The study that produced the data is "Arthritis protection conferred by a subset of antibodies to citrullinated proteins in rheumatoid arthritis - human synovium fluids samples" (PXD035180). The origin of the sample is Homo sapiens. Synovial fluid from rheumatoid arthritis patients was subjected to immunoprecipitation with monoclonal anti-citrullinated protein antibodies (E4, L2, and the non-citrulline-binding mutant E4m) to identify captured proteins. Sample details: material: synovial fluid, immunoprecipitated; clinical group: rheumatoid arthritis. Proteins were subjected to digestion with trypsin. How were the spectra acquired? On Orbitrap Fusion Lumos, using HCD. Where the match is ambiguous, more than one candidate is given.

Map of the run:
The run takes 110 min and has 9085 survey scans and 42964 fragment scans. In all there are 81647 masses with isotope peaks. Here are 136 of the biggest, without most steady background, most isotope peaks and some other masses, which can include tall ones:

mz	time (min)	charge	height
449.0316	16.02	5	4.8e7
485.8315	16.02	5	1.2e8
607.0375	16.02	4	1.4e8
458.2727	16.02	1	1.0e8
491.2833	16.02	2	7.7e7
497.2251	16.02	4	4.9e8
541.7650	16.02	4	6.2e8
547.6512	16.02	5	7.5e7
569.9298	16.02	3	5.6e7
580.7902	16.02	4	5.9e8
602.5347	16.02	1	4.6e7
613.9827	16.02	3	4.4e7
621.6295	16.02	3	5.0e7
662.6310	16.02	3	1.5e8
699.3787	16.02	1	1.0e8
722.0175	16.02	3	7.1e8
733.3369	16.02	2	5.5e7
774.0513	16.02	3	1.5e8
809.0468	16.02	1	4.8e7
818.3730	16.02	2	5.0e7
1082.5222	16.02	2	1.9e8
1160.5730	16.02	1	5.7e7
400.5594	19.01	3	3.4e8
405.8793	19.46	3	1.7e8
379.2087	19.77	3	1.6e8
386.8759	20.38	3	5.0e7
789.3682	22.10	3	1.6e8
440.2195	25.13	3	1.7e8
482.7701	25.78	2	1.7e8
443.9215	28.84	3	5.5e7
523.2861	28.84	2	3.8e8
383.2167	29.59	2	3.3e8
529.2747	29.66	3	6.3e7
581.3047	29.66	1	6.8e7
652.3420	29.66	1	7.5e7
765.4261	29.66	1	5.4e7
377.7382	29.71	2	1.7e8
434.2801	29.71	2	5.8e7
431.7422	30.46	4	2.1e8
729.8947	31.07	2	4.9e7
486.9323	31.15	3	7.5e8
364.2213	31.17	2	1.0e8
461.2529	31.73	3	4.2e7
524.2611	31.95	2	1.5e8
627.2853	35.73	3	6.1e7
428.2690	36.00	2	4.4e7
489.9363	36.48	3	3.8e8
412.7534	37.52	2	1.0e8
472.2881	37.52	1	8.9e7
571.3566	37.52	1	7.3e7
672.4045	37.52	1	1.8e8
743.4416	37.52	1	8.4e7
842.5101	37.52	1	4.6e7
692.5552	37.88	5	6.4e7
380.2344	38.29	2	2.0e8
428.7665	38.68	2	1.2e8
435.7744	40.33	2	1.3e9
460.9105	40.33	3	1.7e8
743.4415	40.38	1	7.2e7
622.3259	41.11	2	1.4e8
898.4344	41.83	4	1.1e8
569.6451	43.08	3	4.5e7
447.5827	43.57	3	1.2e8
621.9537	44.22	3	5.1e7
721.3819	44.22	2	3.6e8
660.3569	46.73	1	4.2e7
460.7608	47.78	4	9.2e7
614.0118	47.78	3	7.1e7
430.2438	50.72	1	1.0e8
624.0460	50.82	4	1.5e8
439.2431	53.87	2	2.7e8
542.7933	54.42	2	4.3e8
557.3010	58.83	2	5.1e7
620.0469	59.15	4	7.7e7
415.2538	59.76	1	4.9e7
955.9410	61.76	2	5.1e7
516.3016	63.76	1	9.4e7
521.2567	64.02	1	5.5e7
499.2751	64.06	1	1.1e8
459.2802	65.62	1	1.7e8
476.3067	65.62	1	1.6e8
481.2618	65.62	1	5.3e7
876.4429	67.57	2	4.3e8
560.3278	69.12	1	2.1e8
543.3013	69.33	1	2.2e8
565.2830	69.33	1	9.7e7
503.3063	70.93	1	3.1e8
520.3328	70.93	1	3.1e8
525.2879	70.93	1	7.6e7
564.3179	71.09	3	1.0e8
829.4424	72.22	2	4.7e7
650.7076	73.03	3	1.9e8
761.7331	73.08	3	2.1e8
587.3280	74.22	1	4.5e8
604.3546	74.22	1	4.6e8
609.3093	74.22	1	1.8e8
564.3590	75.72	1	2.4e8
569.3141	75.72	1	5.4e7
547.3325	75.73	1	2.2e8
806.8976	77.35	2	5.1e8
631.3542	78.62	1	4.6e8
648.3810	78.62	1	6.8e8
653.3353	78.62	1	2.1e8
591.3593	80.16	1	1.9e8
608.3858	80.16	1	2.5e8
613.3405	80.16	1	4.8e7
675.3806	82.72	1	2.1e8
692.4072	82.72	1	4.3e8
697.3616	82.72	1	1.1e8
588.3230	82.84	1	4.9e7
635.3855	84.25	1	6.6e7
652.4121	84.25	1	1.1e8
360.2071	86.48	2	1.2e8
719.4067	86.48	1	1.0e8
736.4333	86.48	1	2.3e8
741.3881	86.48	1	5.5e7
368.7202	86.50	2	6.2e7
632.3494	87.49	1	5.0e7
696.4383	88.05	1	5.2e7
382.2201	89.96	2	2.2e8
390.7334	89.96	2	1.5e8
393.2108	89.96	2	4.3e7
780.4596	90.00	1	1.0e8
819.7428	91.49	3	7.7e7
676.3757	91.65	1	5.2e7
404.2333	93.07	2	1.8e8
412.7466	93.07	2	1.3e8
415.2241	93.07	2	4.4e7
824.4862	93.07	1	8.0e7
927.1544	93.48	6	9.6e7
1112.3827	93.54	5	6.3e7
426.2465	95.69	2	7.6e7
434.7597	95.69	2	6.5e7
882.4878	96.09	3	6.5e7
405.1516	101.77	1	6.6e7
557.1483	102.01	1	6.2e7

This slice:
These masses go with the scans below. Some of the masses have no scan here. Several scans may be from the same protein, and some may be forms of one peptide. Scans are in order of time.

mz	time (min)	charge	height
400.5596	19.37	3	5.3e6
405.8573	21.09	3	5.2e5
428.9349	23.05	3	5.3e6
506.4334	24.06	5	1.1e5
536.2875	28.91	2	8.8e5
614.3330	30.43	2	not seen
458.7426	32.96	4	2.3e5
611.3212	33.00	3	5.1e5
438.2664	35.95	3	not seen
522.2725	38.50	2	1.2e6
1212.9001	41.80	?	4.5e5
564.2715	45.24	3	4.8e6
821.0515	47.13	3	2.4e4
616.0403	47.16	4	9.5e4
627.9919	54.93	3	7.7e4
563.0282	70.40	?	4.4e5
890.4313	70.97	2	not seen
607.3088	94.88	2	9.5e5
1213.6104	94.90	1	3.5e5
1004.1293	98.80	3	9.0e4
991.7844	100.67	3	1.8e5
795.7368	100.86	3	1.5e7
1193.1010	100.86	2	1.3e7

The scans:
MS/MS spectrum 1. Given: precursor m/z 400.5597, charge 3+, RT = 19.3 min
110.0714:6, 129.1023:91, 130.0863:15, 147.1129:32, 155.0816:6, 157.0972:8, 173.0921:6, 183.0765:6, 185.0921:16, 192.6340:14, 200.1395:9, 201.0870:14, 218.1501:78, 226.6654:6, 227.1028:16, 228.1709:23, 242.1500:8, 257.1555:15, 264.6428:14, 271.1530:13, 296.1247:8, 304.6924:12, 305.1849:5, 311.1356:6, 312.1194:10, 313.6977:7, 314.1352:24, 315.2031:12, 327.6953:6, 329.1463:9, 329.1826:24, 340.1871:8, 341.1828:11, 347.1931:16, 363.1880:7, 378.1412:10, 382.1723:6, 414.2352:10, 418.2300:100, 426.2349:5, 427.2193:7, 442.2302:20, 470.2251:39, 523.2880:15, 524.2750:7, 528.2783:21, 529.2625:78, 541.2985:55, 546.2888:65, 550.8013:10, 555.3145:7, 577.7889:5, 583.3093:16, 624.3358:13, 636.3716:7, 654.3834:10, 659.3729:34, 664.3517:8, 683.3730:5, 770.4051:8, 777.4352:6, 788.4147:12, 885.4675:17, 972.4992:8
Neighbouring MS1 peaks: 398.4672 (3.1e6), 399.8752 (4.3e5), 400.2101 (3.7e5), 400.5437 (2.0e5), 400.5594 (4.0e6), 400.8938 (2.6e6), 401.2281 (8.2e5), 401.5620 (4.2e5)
Explained peaks: {"129.1023": "y1-H2O", "130.0863": "y1-NH3", "147.1129": "y1", "157.0972": "int SP-CO", "173.0921": "int AE-CO", "183.0765": "int AE-H2O", "185.0921": "int SP", "200.1395": "y2-H2O", "201.0870": "int AE", "218.1501": "y2", "227.1028": "int PE", "228.1709": "b2", "242.1500": "int LQ", "264.6428": "y5-H2O++", "271.1530": "b5++", "296.1247": "int SPE-H2O", "311.1356": "int QAE-H2O", "314.1352": "int SPE", "315.2031": "b3", "327.6953": "b6++", "329.1463": "int QAE", "329.1826": "y3-H2O", "340.1871": "int PEL", "347.1931": "y3", "418.2300": "y4", "427.2193": "int SPEL", "442.2302": "int KSPE", "523.2880": "b5-H2O", "524.2750": "b5-NH3", "528.2783": "y5-H2O", "529.2625": "y5-NH3", "541.2985": "b5", "546.2888": "y5", "550.8013": "y10++", "636.3716": "b6-H2O", "654.3834": "b6", "659.3729": "y6", "770.4051": "y7-H2O", "788.4147": "y7", "885.4675": "y8", "972.4992": "y9"}
Proposed sequence: VKSPELQAEAK (confidence 99%)
Protein: Apolipoprotein A-II (APOA2, P02652)

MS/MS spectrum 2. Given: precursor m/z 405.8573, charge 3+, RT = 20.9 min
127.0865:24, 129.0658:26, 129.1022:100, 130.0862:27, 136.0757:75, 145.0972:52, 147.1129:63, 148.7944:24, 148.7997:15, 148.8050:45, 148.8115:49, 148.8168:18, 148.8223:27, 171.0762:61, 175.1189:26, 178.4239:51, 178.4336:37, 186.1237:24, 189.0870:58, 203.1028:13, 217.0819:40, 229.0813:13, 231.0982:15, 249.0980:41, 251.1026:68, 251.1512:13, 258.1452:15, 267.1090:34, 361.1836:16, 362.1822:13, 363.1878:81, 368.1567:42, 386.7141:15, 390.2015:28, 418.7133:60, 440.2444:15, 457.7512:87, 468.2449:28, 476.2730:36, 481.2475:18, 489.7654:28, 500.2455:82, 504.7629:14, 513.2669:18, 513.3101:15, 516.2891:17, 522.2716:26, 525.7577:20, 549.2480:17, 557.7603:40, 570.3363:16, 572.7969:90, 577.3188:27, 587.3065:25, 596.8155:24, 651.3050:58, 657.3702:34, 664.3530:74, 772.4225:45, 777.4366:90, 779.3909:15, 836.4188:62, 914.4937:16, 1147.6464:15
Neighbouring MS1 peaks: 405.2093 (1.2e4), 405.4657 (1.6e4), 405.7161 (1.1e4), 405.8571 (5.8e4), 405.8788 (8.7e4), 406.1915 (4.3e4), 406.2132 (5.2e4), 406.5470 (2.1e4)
Explained peaks: {"129.1022": "y1-H2O", "130.0862": "y1-NH3", "136.0757": "imm Y", "147.1129": "y1", "189.0870": "a2", "217.0819": "b2", "258.1452": "y2-H2O", "386.7141": "y7-CH4SO++", "390.2015": "y6++", "418.7133": "y7++", "468.2449": "y8-CH4SO++", "500.2455": "y8++", "525.7577": "y9-CH4SO++", "549.2480": "y9-NH3++", "557.7603": "y9++", "587.3065": "y5-CH4SO", "651.3050": "y5", "772.4225": "y7-CH4SO", "779.3909": "y6", "836.4188": "y7"}
Proposed sequence: TDYGKDLM[+15.9949]EK (confidence 99%)
Protein: Apolipoprotein A-II (APOA2, P02652)

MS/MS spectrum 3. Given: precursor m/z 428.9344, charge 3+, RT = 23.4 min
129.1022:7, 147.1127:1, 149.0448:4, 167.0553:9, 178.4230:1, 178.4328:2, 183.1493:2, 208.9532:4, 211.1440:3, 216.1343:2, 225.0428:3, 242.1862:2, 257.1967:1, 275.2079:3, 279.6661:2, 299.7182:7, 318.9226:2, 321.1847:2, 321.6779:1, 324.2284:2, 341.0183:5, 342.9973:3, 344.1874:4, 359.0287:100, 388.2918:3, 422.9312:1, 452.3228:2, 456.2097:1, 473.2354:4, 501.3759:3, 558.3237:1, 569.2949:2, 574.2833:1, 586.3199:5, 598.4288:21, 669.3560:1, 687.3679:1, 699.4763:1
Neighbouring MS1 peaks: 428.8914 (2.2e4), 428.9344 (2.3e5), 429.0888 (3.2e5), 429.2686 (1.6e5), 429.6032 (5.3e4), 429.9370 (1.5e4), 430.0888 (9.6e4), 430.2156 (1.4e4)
Explained peaks: {"129.1022": "y1-H2O", "147.1127": "y1", "216.1343": "b2", "257.1967": "y2-H2O", "275.2079": "y2", "299.7182": "y5++", "324.2284": "int PLI", "344.1874": "b6++", "388.2918": "y3", "422.9312": "prec-H2O+++", "452.3228": "int PLIK", "456.2097": "b4-NH3", "473.2354": "b4", "501.3759": "y4", "558.3237": "a5", "569.2949": "b5-NH3", "586.3199": "b5", "598.4288": "y5", "669.3560": "b6-H2O", "687.3679": "b6", "699.4763": "y6"}
Proposed sequence: SKEQLTPLIKK (confidence 99%)
Protein: Apolipoprotein A-II (APOA2, P02652)

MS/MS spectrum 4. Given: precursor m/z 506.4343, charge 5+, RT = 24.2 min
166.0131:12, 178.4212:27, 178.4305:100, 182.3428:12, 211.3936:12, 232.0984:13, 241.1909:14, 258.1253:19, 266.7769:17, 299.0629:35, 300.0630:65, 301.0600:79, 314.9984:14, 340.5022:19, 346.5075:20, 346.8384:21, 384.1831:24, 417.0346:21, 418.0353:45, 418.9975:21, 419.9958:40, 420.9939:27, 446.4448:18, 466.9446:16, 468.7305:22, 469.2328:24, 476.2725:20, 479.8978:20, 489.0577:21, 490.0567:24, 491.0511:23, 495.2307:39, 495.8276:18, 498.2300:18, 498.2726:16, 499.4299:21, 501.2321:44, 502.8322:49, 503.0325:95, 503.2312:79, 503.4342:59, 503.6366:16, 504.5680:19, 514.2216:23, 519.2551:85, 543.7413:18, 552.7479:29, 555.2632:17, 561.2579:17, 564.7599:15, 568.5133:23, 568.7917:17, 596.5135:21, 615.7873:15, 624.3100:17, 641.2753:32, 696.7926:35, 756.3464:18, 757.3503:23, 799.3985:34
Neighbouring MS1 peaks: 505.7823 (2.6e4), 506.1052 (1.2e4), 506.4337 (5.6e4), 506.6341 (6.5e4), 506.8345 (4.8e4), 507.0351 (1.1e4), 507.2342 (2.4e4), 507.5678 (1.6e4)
Explained peaks: {"258.1253": "b2", "346.5075": "y9+++", "346.8384": "y9+++ M+1", "384.1831": "b6++", "468.7305": "y8++", "469.2328": "y8++ M+1", "476.2725": "y4", "502.8322": "prec-H2O^5", "503.0325": "prec-NH3^5", "503.2312": "prec-NH3^5 M+1", "503.4342": "prec-NH3^5 M+2", "503.6366": "prec-NH3^5 M+3", "504.5680": "y13+++", "519.2551": "y9++", "543.7413": "b9-H2O++", "552.7479": "b9++", "568.7917": "y10++", "624.3100": "y11-NH3++", "696.7926": "b11++", "756.3464": "y13++", "799.3985": "y7"}
Proposed sequence: AWERHSSYSC[+57.0215]QVTHEGHTVEK (confidence 90%)

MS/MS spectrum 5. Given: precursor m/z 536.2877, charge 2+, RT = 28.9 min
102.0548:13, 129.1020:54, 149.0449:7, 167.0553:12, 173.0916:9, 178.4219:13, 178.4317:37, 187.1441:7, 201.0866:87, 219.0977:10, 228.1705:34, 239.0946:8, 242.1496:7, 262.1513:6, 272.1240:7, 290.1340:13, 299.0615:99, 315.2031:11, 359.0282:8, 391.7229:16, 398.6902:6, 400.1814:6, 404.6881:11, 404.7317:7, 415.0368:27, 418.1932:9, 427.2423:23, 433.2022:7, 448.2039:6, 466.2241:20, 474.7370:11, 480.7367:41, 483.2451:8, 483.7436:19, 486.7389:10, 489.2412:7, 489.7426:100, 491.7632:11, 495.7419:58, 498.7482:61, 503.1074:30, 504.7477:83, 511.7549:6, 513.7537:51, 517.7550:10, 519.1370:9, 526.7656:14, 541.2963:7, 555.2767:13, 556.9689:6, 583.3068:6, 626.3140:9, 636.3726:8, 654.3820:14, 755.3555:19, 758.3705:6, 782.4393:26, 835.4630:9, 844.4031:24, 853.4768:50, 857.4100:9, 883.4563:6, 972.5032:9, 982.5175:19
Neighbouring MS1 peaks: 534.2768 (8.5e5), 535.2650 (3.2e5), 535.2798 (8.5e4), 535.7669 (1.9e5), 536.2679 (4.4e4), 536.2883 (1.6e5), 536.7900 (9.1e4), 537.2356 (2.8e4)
Compared with scan 1, this peptide measures about 128.10 Da lighter. Recurring here: that scan's b2, b3, b5 and b6. Shifted by that mass: scan 1's y3 to 219.0977 (y2 here), y4 to 290.1340 (y3 here), y5 to 418.1932 (y4 here), y9 to 844.4031 (y8 here).
Explained peaks: {"102.0548": "imm E", "201.0866": "y2-H2O", "219.0977": "y2", "228.1705": "b2", "272.1240": "y3-H2O", "290.1340": "y3", "315.2031": "b3", "391.7229": "b7++", "400.1814": "y4-H2O", "418.1932": "y4", "427.2423": "b8++", "483.2451": "b9-NH3++", "491.7632": "b9++", "541.2963": "b5", "636.3726": "b6-H2O", "654.3820": "b6", "782.4393": "b7", "835.4630": "b8-H2O", "844.4031": "y8", "853.4768": "b8", "972.5032": "y9", "982.5175": "b9"}
Proposed sequence: VKSPELQAEA (confidence 99%)
Protein: Apolipoprotein A-II (APOA2, P02652)

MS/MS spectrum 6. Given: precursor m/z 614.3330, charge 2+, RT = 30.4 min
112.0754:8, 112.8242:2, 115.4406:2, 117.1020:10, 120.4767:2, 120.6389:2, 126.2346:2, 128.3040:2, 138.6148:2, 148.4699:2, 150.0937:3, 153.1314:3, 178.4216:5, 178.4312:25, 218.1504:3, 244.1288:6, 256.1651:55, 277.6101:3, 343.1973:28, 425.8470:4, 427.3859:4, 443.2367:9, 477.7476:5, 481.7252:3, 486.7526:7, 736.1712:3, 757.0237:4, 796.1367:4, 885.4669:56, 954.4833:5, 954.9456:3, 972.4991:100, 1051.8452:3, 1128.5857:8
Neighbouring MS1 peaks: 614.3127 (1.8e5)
Explained peaks: {"218.1504": "y2", "244.1288": "int K[+27.9949]S", "256.1651": "b2", "343.1973": "b3", "443.2367": "y8++", "477.7476": "y9-H2O++", "486.7526": "y9++", "885.4669": "y8", "954.4833": "y9-H2O", "972.4991": "y9", "1128.5857": "y10"}
Proposed sequence: VK[+27.9949]SPELQAEAK (confidence 40%)
Protein: Apolipoprotein A-II (APOA2, P02652), if the peptide is right

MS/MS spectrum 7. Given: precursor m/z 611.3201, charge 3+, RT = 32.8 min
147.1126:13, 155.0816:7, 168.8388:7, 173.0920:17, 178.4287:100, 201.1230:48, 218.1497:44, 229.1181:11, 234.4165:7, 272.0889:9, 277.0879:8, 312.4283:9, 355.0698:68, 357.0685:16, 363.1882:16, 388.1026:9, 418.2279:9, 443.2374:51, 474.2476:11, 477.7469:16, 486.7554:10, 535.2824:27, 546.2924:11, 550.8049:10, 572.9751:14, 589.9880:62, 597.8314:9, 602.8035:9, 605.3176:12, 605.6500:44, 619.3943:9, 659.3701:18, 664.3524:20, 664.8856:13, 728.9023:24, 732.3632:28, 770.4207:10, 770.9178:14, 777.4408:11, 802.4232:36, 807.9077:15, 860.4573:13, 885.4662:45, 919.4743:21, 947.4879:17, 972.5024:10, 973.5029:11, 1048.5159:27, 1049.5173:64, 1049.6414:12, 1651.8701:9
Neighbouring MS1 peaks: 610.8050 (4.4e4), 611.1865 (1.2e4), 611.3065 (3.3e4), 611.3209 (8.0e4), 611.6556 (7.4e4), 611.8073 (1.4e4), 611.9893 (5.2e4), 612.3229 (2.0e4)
Relative to scan 1, this peptide measures about 632.28 Da heavier. Shared peaks include that scan's y1, y2, y4, y5, y6, y8, y9 and y10++. Moved by the same mass: that scan's b2 to 860.4573 (b7 here), b3 to 947.4879 (b8 here).
Explained peaks: {"147.1126": "y1", "201.1230": "a2", "218.1497": "y2", "229.1181": "b2", "277.0879": "int M[+15.9949]E", "418.2279": "y4", "443.2374": "y8++", "474.2476": "b8++", "477.7469": "y9-H2O++", "486.7554": "y9++", "535.2824": "y14+++", "546.2924": "y5", "550.8049": "y10++", "572.9751": "y15+++", "589.9880": "prec-CH4SO+++", "605.3176": "prec-H2O+++", "605.6500": "prec-NH3+++", "659.3701": "y6", "728.9023": "y13++", "732.3632": "b6", "770.4207": "y14-CH4SO++", "770.9178": "y14-CH4SO++ M+1", "802.4232": "y14++", "807.9077": "b14++", "860.4573": "b7", "885.4662": "y8", "947.4879": "b8", "972.5024": "y9", "973.5029": "y9 M+1"}
Proposed sequence: DLM[+15.9949]EKVKSPELQAEAK (confidence 99%)
Protein: Apolipoprotein A-II (APOA2, P02652)

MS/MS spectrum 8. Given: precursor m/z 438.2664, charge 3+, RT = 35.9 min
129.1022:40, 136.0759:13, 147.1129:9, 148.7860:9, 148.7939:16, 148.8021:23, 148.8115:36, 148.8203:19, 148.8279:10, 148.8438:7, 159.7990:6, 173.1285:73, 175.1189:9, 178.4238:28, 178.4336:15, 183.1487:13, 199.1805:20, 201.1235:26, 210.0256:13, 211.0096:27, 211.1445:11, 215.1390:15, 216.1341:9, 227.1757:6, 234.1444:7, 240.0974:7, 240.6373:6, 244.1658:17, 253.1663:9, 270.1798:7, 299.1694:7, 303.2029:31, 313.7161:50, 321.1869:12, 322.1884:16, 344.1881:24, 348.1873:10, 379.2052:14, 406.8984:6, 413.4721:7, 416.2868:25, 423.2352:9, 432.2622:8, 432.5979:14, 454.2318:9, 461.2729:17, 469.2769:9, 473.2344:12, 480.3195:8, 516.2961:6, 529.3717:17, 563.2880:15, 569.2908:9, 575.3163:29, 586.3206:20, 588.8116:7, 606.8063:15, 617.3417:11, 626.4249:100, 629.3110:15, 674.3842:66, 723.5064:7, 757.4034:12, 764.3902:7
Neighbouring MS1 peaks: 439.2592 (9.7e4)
Relative to scan 3, the neutral mass is about 28.00 Da heavier. The peaks in common include that scan's b2, b4, b5, b6++ and y1. Shifted by that mass, divided by the ion's charge: that scan's y2 to 303.2029, y3 to 416.2868, y4 to 529.3717, y5 to 626.4249, y5++ to 313.7161.
Explained peaks: {"129.1022": "y1-H2O", "147.1129": "y1", "216.1341": "b2", "303.2029": "y2", "313.7161": "y5++", "344.1881": "b6++", "416.2868": "y3", "432.2622": "prec-H2O+++", "473.2344": "b4", "480.3195": "int PLIK[+27.9949]", "529.3717": "y4", "569.2908": "b5-NH3", "586.3206": "b5", "626.4249": "y5"}
Proposed sequence: SKEQLTPLIK[+27.9949]K (confidence 90%)
Protein: Apolipoprotein A-II (APOA2, P02652)

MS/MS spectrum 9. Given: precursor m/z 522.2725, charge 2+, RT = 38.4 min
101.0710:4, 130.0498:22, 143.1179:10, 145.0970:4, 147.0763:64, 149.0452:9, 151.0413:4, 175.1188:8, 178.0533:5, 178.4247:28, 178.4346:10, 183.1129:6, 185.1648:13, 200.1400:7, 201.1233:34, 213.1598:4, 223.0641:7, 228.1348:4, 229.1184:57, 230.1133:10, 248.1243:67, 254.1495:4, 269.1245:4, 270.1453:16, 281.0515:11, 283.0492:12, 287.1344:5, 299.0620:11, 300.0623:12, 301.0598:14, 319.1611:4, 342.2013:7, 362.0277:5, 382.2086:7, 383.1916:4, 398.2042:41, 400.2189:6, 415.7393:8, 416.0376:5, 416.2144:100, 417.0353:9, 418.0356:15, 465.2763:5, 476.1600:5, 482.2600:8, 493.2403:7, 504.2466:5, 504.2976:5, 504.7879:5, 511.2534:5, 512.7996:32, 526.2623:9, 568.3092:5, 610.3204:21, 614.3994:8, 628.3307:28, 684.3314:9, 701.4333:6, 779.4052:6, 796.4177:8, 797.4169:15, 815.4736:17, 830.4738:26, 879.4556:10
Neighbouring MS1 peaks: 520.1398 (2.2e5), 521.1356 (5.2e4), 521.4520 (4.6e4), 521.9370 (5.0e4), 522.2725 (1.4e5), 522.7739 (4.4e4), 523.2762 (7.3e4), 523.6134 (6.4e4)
Explained peaks: {"101.0710": "imm Q", "130.0498": "y1-NH3", "147.0763": "y1", "201.1233": "a2", "229.1184": "b2", "230.1133": "y2-H2O", "248.1243": "y2", "269.1245": "int GTQ-H2O", "270.1453": "int PAT", "287.1344": "int GTQ", "319.1611": "y3", "342.2013": "b3", "398.2042": "y4-H2O", "400.2189": "int LGTQ", "416.2144": "y4", "482.2600": "b5-H2O", "526.2623": "y5-H2O", "610.3204": "b6-H2O", "628.3307": "b6", "684.3314": "y7-H2O", "796.4177": "b8", "797.4169": "y8-H2O", "879.4556": "b9-H2O"}
Proposed sequence: VELGTQPATQ (confidence 99%)
Protein: Apolipoprotein A-II (APOA2, P02652)

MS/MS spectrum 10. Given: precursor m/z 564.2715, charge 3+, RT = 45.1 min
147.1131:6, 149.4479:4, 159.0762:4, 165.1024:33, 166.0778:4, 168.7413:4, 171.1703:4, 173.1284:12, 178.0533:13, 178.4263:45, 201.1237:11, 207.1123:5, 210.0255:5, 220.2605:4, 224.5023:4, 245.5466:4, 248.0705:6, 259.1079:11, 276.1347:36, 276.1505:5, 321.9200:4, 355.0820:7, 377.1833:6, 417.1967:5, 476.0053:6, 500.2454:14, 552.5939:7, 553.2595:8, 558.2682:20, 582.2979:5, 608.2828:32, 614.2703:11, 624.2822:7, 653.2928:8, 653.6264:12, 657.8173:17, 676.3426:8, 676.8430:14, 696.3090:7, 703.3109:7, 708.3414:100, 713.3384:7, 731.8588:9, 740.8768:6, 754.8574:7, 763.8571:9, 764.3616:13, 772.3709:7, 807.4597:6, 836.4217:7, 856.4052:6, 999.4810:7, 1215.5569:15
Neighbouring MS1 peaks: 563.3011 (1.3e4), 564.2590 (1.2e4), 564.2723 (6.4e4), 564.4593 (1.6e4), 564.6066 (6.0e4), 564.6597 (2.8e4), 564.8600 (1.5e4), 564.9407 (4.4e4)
Against scan 2, the neutral mass is about 475.24 Da heavier. The peaks in common include that scan's y1, y7 and y8++.
Explained peaks: {"147.1131": "y1", "173.1284": "int TV-CO", "201.1237": "int TV", "259.1079": "b2-NH3", "276.1347": "b2", "377.1833": "b3", "417.1967": "int TVTD", "500.2454": "y8++", "558.2682": "prec-H2O+++", "608.2828": "y10++", "657.8173": "y11++", "772.3709": "y13++", "836.4217": "y7", "999.4810": "y8", "1215.5569": "y10"}
Proposed sequence: FQTVTDYGKDLM[+15.9949]EK (confidence 99%)
Protein: Apolipoprotein A-II (APOA2, P02652)

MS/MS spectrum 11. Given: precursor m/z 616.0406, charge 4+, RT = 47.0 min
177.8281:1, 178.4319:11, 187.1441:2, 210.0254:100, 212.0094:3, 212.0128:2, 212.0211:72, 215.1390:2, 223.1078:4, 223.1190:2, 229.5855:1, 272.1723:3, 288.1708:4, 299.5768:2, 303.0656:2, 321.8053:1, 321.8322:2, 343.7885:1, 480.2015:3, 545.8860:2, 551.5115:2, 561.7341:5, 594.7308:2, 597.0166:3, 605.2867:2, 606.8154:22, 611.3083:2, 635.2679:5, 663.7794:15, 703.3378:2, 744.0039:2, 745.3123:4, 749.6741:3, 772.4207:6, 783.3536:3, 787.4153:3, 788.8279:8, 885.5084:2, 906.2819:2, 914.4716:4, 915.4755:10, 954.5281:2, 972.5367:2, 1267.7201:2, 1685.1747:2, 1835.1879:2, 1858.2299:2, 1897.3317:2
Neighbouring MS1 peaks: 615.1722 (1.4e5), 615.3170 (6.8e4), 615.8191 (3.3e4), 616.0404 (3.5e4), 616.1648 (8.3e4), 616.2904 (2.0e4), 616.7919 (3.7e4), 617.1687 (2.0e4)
Explained peaks: {"187.1441": "a2", "215.1390": "b2", "480.2015": "y9++", "561.7341": "y10++", "605.2867": "y6", "635.2679": "y11++", "663.7794": "y12++", "744.0039": "b21+++", "745.3123": "y13++", "749.6741": "y21+++", "772.4207": "b8", "783.3536": "y22+++", "788.8279": "y14++", "885.5084": "b9", "954.5281": "b10-H2O", "972.5367": "b10"}
Proposed sequence: LTTGKEAALSYGFYGC[+57.0215]HC[+57.0215]GVGGR (confidence 99%)
Protein: Phospholipase A2, membrane associated (PLA2G2A, P14555)

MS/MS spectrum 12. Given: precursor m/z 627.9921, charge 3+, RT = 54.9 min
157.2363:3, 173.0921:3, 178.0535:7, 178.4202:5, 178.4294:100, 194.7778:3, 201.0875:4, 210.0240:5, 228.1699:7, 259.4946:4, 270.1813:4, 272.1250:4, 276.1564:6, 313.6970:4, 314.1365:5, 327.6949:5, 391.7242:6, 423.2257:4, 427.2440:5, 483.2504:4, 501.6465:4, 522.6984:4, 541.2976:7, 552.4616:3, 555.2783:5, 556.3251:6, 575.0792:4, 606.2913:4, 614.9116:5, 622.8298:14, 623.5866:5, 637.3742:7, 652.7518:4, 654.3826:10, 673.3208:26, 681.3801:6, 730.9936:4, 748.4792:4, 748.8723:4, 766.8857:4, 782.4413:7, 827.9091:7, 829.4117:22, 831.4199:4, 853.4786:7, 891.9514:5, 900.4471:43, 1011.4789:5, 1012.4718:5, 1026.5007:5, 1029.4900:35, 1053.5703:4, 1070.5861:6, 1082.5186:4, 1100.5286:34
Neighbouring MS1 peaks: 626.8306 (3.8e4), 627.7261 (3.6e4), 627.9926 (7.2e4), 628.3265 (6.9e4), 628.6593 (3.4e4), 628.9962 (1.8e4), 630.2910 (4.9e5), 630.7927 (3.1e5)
Compared with scan 1, the neutral mass is about 682.30 Da heavier. The peaks in common include that scan's b2, b5, b6 and b6++. Moved by the same mass, divided by the ion's charge: that scan's y1 to 829.4117 (y6 here), y2 to 900.4471 (y7 here), y3 to 1029.4900 (y8 here), y4 to 1100.5286 (y9 here), y10++ to 891.9514 (y15++ here).
Explained peaks: {"173.0921": "int AE-CO", "201.0875": "int AE", "228.1699": "b2", "272.1250": "int AEA", "276.1564": "y2", "314.1365": "int SPE", "327.6949": "b6++", "391.7242": "b7++", "423.2257": "y3", "427.2440": "b8++", "483.2504": "b9-NH3++", "541.2976": "b5", "654.3826": "b6", "673.3208": "y5", "782.4413": "b7", "827.9091": "y14++", "829.4117": "y6", "853.4786": "b8", "891.9514": "y15++", "900.4471": "y7", "1011.4789": "y8-H2O", "1012.4718": "y8-NH3", "1029.4900": "y8", "1082.5186": "y9-H2O", "1100.5286": "y9"}
Proposed sequence: VKSPELQAEAK[+27.9949]SYFEK (confidence 90%)
Protein: Apolipoprotein A-II (APOA2, P02652)

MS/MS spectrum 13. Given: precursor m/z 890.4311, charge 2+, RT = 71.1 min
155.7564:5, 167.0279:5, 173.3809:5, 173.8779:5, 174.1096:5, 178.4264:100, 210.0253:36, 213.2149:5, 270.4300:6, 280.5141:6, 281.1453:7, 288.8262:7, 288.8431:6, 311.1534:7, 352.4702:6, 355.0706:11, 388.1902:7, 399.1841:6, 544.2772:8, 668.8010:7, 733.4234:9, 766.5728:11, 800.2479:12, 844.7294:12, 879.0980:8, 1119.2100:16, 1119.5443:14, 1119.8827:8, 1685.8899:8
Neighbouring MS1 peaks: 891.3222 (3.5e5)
Explained peaks: no ion series assigned
Proposed sequence: no confident match

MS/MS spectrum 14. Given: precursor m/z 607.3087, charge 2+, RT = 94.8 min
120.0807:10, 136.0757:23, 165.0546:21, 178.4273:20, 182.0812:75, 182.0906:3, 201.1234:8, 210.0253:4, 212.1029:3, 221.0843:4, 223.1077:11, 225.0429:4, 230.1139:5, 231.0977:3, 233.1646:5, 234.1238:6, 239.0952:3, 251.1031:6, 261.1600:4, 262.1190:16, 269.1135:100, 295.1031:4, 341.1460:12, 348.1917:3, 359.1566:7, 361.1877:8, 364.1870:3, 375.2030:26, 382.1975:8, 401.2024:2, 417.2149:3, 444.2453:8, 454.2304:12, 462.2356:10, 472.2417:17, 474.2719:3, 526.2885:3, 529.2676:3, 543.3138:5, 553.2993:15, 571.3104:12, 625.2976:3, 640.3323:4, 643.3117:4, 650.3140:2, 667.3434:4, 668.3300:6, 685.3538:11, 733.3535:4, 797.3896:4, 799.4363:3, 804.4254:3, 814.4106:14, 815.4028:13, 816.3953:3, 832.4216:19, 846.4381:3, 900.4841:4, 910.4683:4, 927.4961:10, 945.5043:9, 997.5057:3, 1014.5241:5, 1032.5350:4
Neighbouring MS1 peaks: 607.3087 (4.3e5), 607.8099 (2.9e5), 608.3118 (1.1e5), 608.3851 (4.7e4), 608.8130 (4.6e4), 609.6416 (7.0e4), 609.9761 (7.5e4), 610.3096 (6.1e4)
Explained peaks: {"120.0807": "imm F", "136.0757": "imm Y", "182.0812": "y1", "201.1234": "int LS", "212.1029": "b3-H2O", "230.1139": "b3", "231.0977": "int TE", "233.1646": "int FL-CO", "234.1238": "int NF-CO", "251.1031": "y2-H2O", "261.1600": "int FL", "262.1190": "int NF", "269.1135": "y2", "341.1460": "b4-H2O", "348.1917": "int FLS", "359.1566": "b4", "361.1877": "int VNF", "364.1870": "y3-H2O", "375.2030": "int NFL", "382.1975": "y3", "401.2024": "int GTEL", "444.2453": "a5", "454.2304": "b5-H2O", "462.2356": "int NFLS", "472.2417": "b5", "474.2719": "int LVNF", "529.2676": "y4", "543.3138": "a6", "553.2993": "b6-H2O", "571.3104": "b6", "625.2976": "y5-H2O", "643.3117": "y5", "667.3434": "b7-H2O", "668.3300": "b7-NH3", "685.3538": "b7", "804.4254": "a8", "814.4106": "b8-H2O", "815.4028": "b8-NH3", "832.4216": "b8", "927.4961": "b9-H2O", "945.5043": "b9", "1014.5241": "b10-H2O", "1032.5350": "b10"}
Proposed sequence: AGTELVNFLSY (confidence 99%)
Protein: Apolipoprotein A-II (APOA2, P02652)

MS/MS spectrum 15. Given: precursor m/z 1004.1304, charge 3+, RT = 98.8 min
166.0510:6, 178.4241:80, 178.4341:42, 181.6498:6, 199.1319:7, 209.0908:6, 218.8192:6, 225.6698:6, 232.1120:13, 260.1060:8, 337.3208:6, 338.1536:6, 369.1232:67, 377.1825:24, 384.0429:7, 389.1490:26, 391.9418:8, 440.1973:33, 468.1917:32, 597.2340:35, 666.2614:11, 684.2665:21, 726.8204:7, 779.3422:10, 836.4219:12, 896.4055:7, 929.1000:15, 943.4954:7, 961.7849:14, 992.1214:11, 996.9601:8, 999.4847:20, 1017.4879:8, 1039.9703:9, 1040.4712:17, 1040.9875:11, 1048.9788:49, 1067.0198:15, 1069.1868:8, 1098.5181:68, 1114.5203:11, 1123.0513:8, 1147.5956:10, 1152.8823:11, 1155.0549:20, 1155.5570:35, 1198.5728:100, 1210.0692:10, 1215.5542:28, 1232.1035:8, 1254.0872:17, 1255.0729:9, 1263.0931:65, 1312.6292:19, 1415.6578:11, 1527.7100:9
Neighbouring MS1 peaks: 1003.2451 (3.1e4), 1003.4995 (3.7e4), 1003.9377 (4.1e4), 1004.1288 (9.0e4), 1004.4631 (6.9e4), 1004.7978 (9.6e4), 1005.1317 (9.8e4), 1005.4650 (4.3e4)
Explained peaks: {"209.0908": "b2-H2O", "232.1120": "int C[+57.0215]V-CO", "260.1060": "int C[+57.0215]V", "369.1232": "b3-H2O", "377.1825": "int FQT", "389.1490": "int C[+57.0215]VE", "468.1917": "b4-H2O", "597.2340": "b5-H2O", "684.2665": "b6-H2O", "836.4219": "y7", "999.4847": "y8", "1039.9703": "y17-H2O++", "1040.4712": "y17-NH3++", "1048.9788": "y17++", "1098.5181": "y18++", "1114.5203": "y9", "1123.0513": "y19-CH4SO++", "1155.0549": "y19++", "1155.5570": "y19++ M+1", "1198.5728": "y20++", "1215.5542": "y10", "1254.0872": "y21-H2O++", "1263.0931": "y21++", "1312.6292": "y22++"}
Proposed sequence: EPC[+57.0215]VESLVS[+27.9949]QYFQTVTDYGKDLM[+15.9949]EK (confidence 30%) / EPC[+57.0215]VESLVSQYFQT[+27.9949]VTDYGKDLM[+15.9949]EK (confidence 5%)
Too few site-determining ions to place the modification firmly.
Protein: Apolipoprotein A-II (APOA2, P02652), if the peptide is right

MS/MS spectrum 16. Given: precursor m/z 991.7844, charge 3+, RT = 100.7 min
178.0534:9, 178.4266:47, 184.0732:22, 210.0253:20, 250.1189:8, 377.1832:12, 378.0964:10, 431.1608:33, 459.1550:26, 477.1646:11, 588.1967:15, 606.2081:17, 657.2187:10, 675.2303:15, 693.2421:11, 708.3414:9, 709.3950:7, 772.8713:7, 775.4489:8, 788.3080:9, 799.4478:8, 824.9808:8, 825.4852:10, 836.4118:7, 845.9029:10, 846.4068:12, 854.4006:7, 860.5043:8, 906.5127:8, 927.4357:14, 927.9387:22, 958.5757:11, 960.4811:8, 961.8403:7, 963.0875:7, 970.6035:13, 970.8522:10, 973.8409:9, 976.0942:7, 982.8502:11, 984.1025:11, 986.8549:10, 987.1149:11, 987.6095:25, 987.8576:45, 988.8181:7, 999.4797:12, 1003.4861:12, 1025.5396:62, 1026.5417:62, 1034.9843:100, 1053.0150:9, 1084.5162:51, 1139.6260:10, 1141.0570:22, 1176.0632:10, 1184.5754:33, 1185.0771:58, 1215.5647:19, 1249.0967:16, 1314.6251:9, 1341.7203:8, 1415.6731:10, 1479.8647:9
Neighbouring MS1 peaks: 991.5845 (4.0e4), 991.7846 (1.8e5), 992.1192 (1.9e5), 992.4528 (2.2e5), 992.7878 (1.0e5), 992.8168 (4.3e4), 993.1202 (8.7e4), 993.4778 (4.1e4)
Compared with scan 10, the neutral mass is about 1282.54 Da heavier. Recurring here: scan 10's y7, y8 and y10.
Explained peaks: {"377.1832": "int FQT", "378.0964": "b3", "459.1550": "b4-H2O", "477.1646": "b4", "588.1967": "b5-H2O", "606.2081": "b5", "675.2303": "b6-H2O", "693.2421": "b6", "708.3414": "y12++", "788.3080": "b7-H2O", "836.4118": "y7", "845.9029": "y14++", "846.4068": "y14++ M+1", "927.4357": "y15++", "927.9387": "y15++ M+1", "999.4797": "y8", "1034.9843": "y17++", "1084.5162": "y18++", "1141.0570": "y19++", "1176.0632": "y20-NH3++", "1184.5754": "y20++", "1185.0771": "y20++ M+1", "1215.5647": "y10", "1249.0967": "y21++", "1314.6251": "y11", "1415.6731": "y12"}
Proposed sequence: EPC[+47.9847]VESLVSQYFQTVTDYGKDLM[+15.9949]EK (confidence 85%)
Protein: Apolipoprotein A-II (APOA2, P02652)

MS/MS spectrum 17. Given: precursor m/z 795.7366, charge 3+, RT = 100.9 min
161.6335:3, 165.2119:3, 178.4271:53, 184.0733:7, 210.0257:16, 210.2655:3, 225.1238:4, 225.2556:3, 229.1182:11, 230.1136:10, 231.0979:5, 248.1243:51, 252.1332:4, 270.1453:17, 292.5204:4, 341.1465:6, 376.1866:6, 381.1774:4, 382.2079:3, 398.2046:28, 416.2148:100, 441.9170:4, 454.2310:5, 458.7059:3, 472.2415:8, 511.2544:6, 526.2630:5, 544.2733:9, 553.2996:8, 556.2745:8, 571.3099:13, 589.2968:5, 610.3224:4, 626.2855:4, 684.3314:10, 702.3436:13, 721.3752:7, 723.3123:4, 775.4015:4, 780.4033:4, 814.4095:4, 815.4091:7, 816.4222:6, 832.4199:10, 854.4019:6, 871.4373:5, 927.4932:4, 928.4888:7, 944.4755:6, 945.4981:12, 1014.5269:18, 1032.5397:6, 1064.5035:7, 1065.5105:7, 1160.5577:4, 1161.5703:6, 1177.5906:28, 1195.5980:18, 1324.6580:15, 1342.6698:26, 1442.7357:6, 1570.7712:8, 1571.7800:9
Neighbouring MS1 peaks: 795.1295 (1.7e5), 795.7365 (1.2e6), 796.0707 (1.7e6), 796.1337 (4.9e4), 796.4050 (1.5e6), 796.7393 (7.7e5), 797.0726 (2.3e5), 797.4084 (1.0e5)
Compared with scan 14, this peptide measures about 1171.59 Da heavier. Shared peaks include that scan's b3, b5, b6, b8, b9 and b10.
Explained peaks: {"229.1182": "int VE", "230.1136": "b3", "231.0979": "y2-NH3", "248.1243": "y2", "252.1332": "int PAT-H2O", "270.1453": "int PAT", "341.1465": "b4-H2O", "376.1866": "int FVE", "398.2046": "y4-H2O", "416.2148": "y4", "454.2310": "b5-H2O", "472.2415": "b5", "511.2544": "int FLSY", "526.2630": "y5-H2O", "544.2733": "y5", "553.2996": "b6-H2O", "571.3099": "b6", "684.3314": "y7-H2O", "702.3436": "y7", "814.4095": "b8-H2O", "832.4199": "b8", "927.4932": "b9-H2O", "944.4755": "y9", "945.4981": "b9", "1014.5269": "b10-H2O", "1032.5397": "b10", "1177.5906": "b11-H2O", "1195.5980": "b11", "1324.6580": "b12-H2O", "1342.6698": "b12", "1570.7712": "b14", "1571.7800": "b14 M+1"}
Proposed sequence: AGTELVNFLSYFVELGTQPATQ (confidence 99%)
Protein: Apolipoprotein A-II (APOA2, P02652)

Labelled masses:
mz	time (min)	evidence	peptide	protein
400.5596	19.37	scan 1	VKSPELQAEAK	APOA2
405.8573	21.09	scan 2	TDYGKDLM[+15.9949]EK	APOA2
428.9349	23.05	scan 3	SKEQLTPLIKK	APOA2
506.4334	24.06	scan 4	AWERHSSYSC[+57.0215]QVTHEGHTVEK	-
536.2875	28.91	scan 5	VKSPELQAEA	APOA2
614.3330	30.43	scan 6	VK[+27.9949]SPELQAEAK (only a guess)	APOA2, if the peptide is right
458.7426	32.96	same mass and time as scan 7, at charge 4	DLM[+15.9949]EKVKSPELQAEAK	APOA2
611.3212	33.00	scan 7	DLM[+15.9949]EKVKSPELQAEAK	APOA2
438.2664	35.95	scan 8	SKEQLTPLIK[+27.9949]K	APOA2
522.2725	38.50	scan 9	VELGTQPATQ	APOA2
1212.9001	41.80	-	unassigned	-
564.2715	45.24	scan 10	FQTVTDYGKDLM[+15.9949]EK	APOA2
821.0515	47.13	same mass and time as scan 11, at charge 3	LTTGKEAALSYGFYGC[+57.0215]HC[+57.0215]GVGGR	PLA2G2A
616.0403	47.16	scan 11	LTTGKEAALSYGFYGC[+57.0215]HC[+57.0215]GVGGR	PLA2G2A
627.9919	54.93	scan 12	VKSPELQAEAK[+27.9949]SYFEK	APOA2
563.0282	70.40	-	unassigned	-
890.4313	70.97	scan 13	unassigned	-
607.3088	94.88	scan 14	AGTELVNFLSY	APOA2
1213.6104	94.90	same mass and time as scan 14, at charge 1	AGTELVNFLSY	APOA2
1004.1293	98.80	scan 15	EPC[+57.0215]VESLVS[+27.9949]QYFQTVTDYGKDLM[+15.9949]EK (only a guess)	APOA2, if the peptide is right
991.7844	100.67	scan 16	EPC[+47.9847]VESLVSQYFQTVTDYGKDLM[+15.9949]EK	APOA2
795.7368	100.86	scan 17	AGTELVNFLSYFVELGTQPATQ	APOA2
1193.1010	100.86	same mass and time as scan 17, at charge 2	AGTELVNFLSYFVELGTQPATQ	APOA2

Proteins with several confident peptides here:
- Scans 1, 2, 3, 5, 7, 8, 9, 10, 12, 14, 16 and 17: 11 peptides of Apolipoprotein A-II (APOA2, P02652). These scans cover residues 27-100 of its 100 residues. Scans 6 and 15 may belong here too.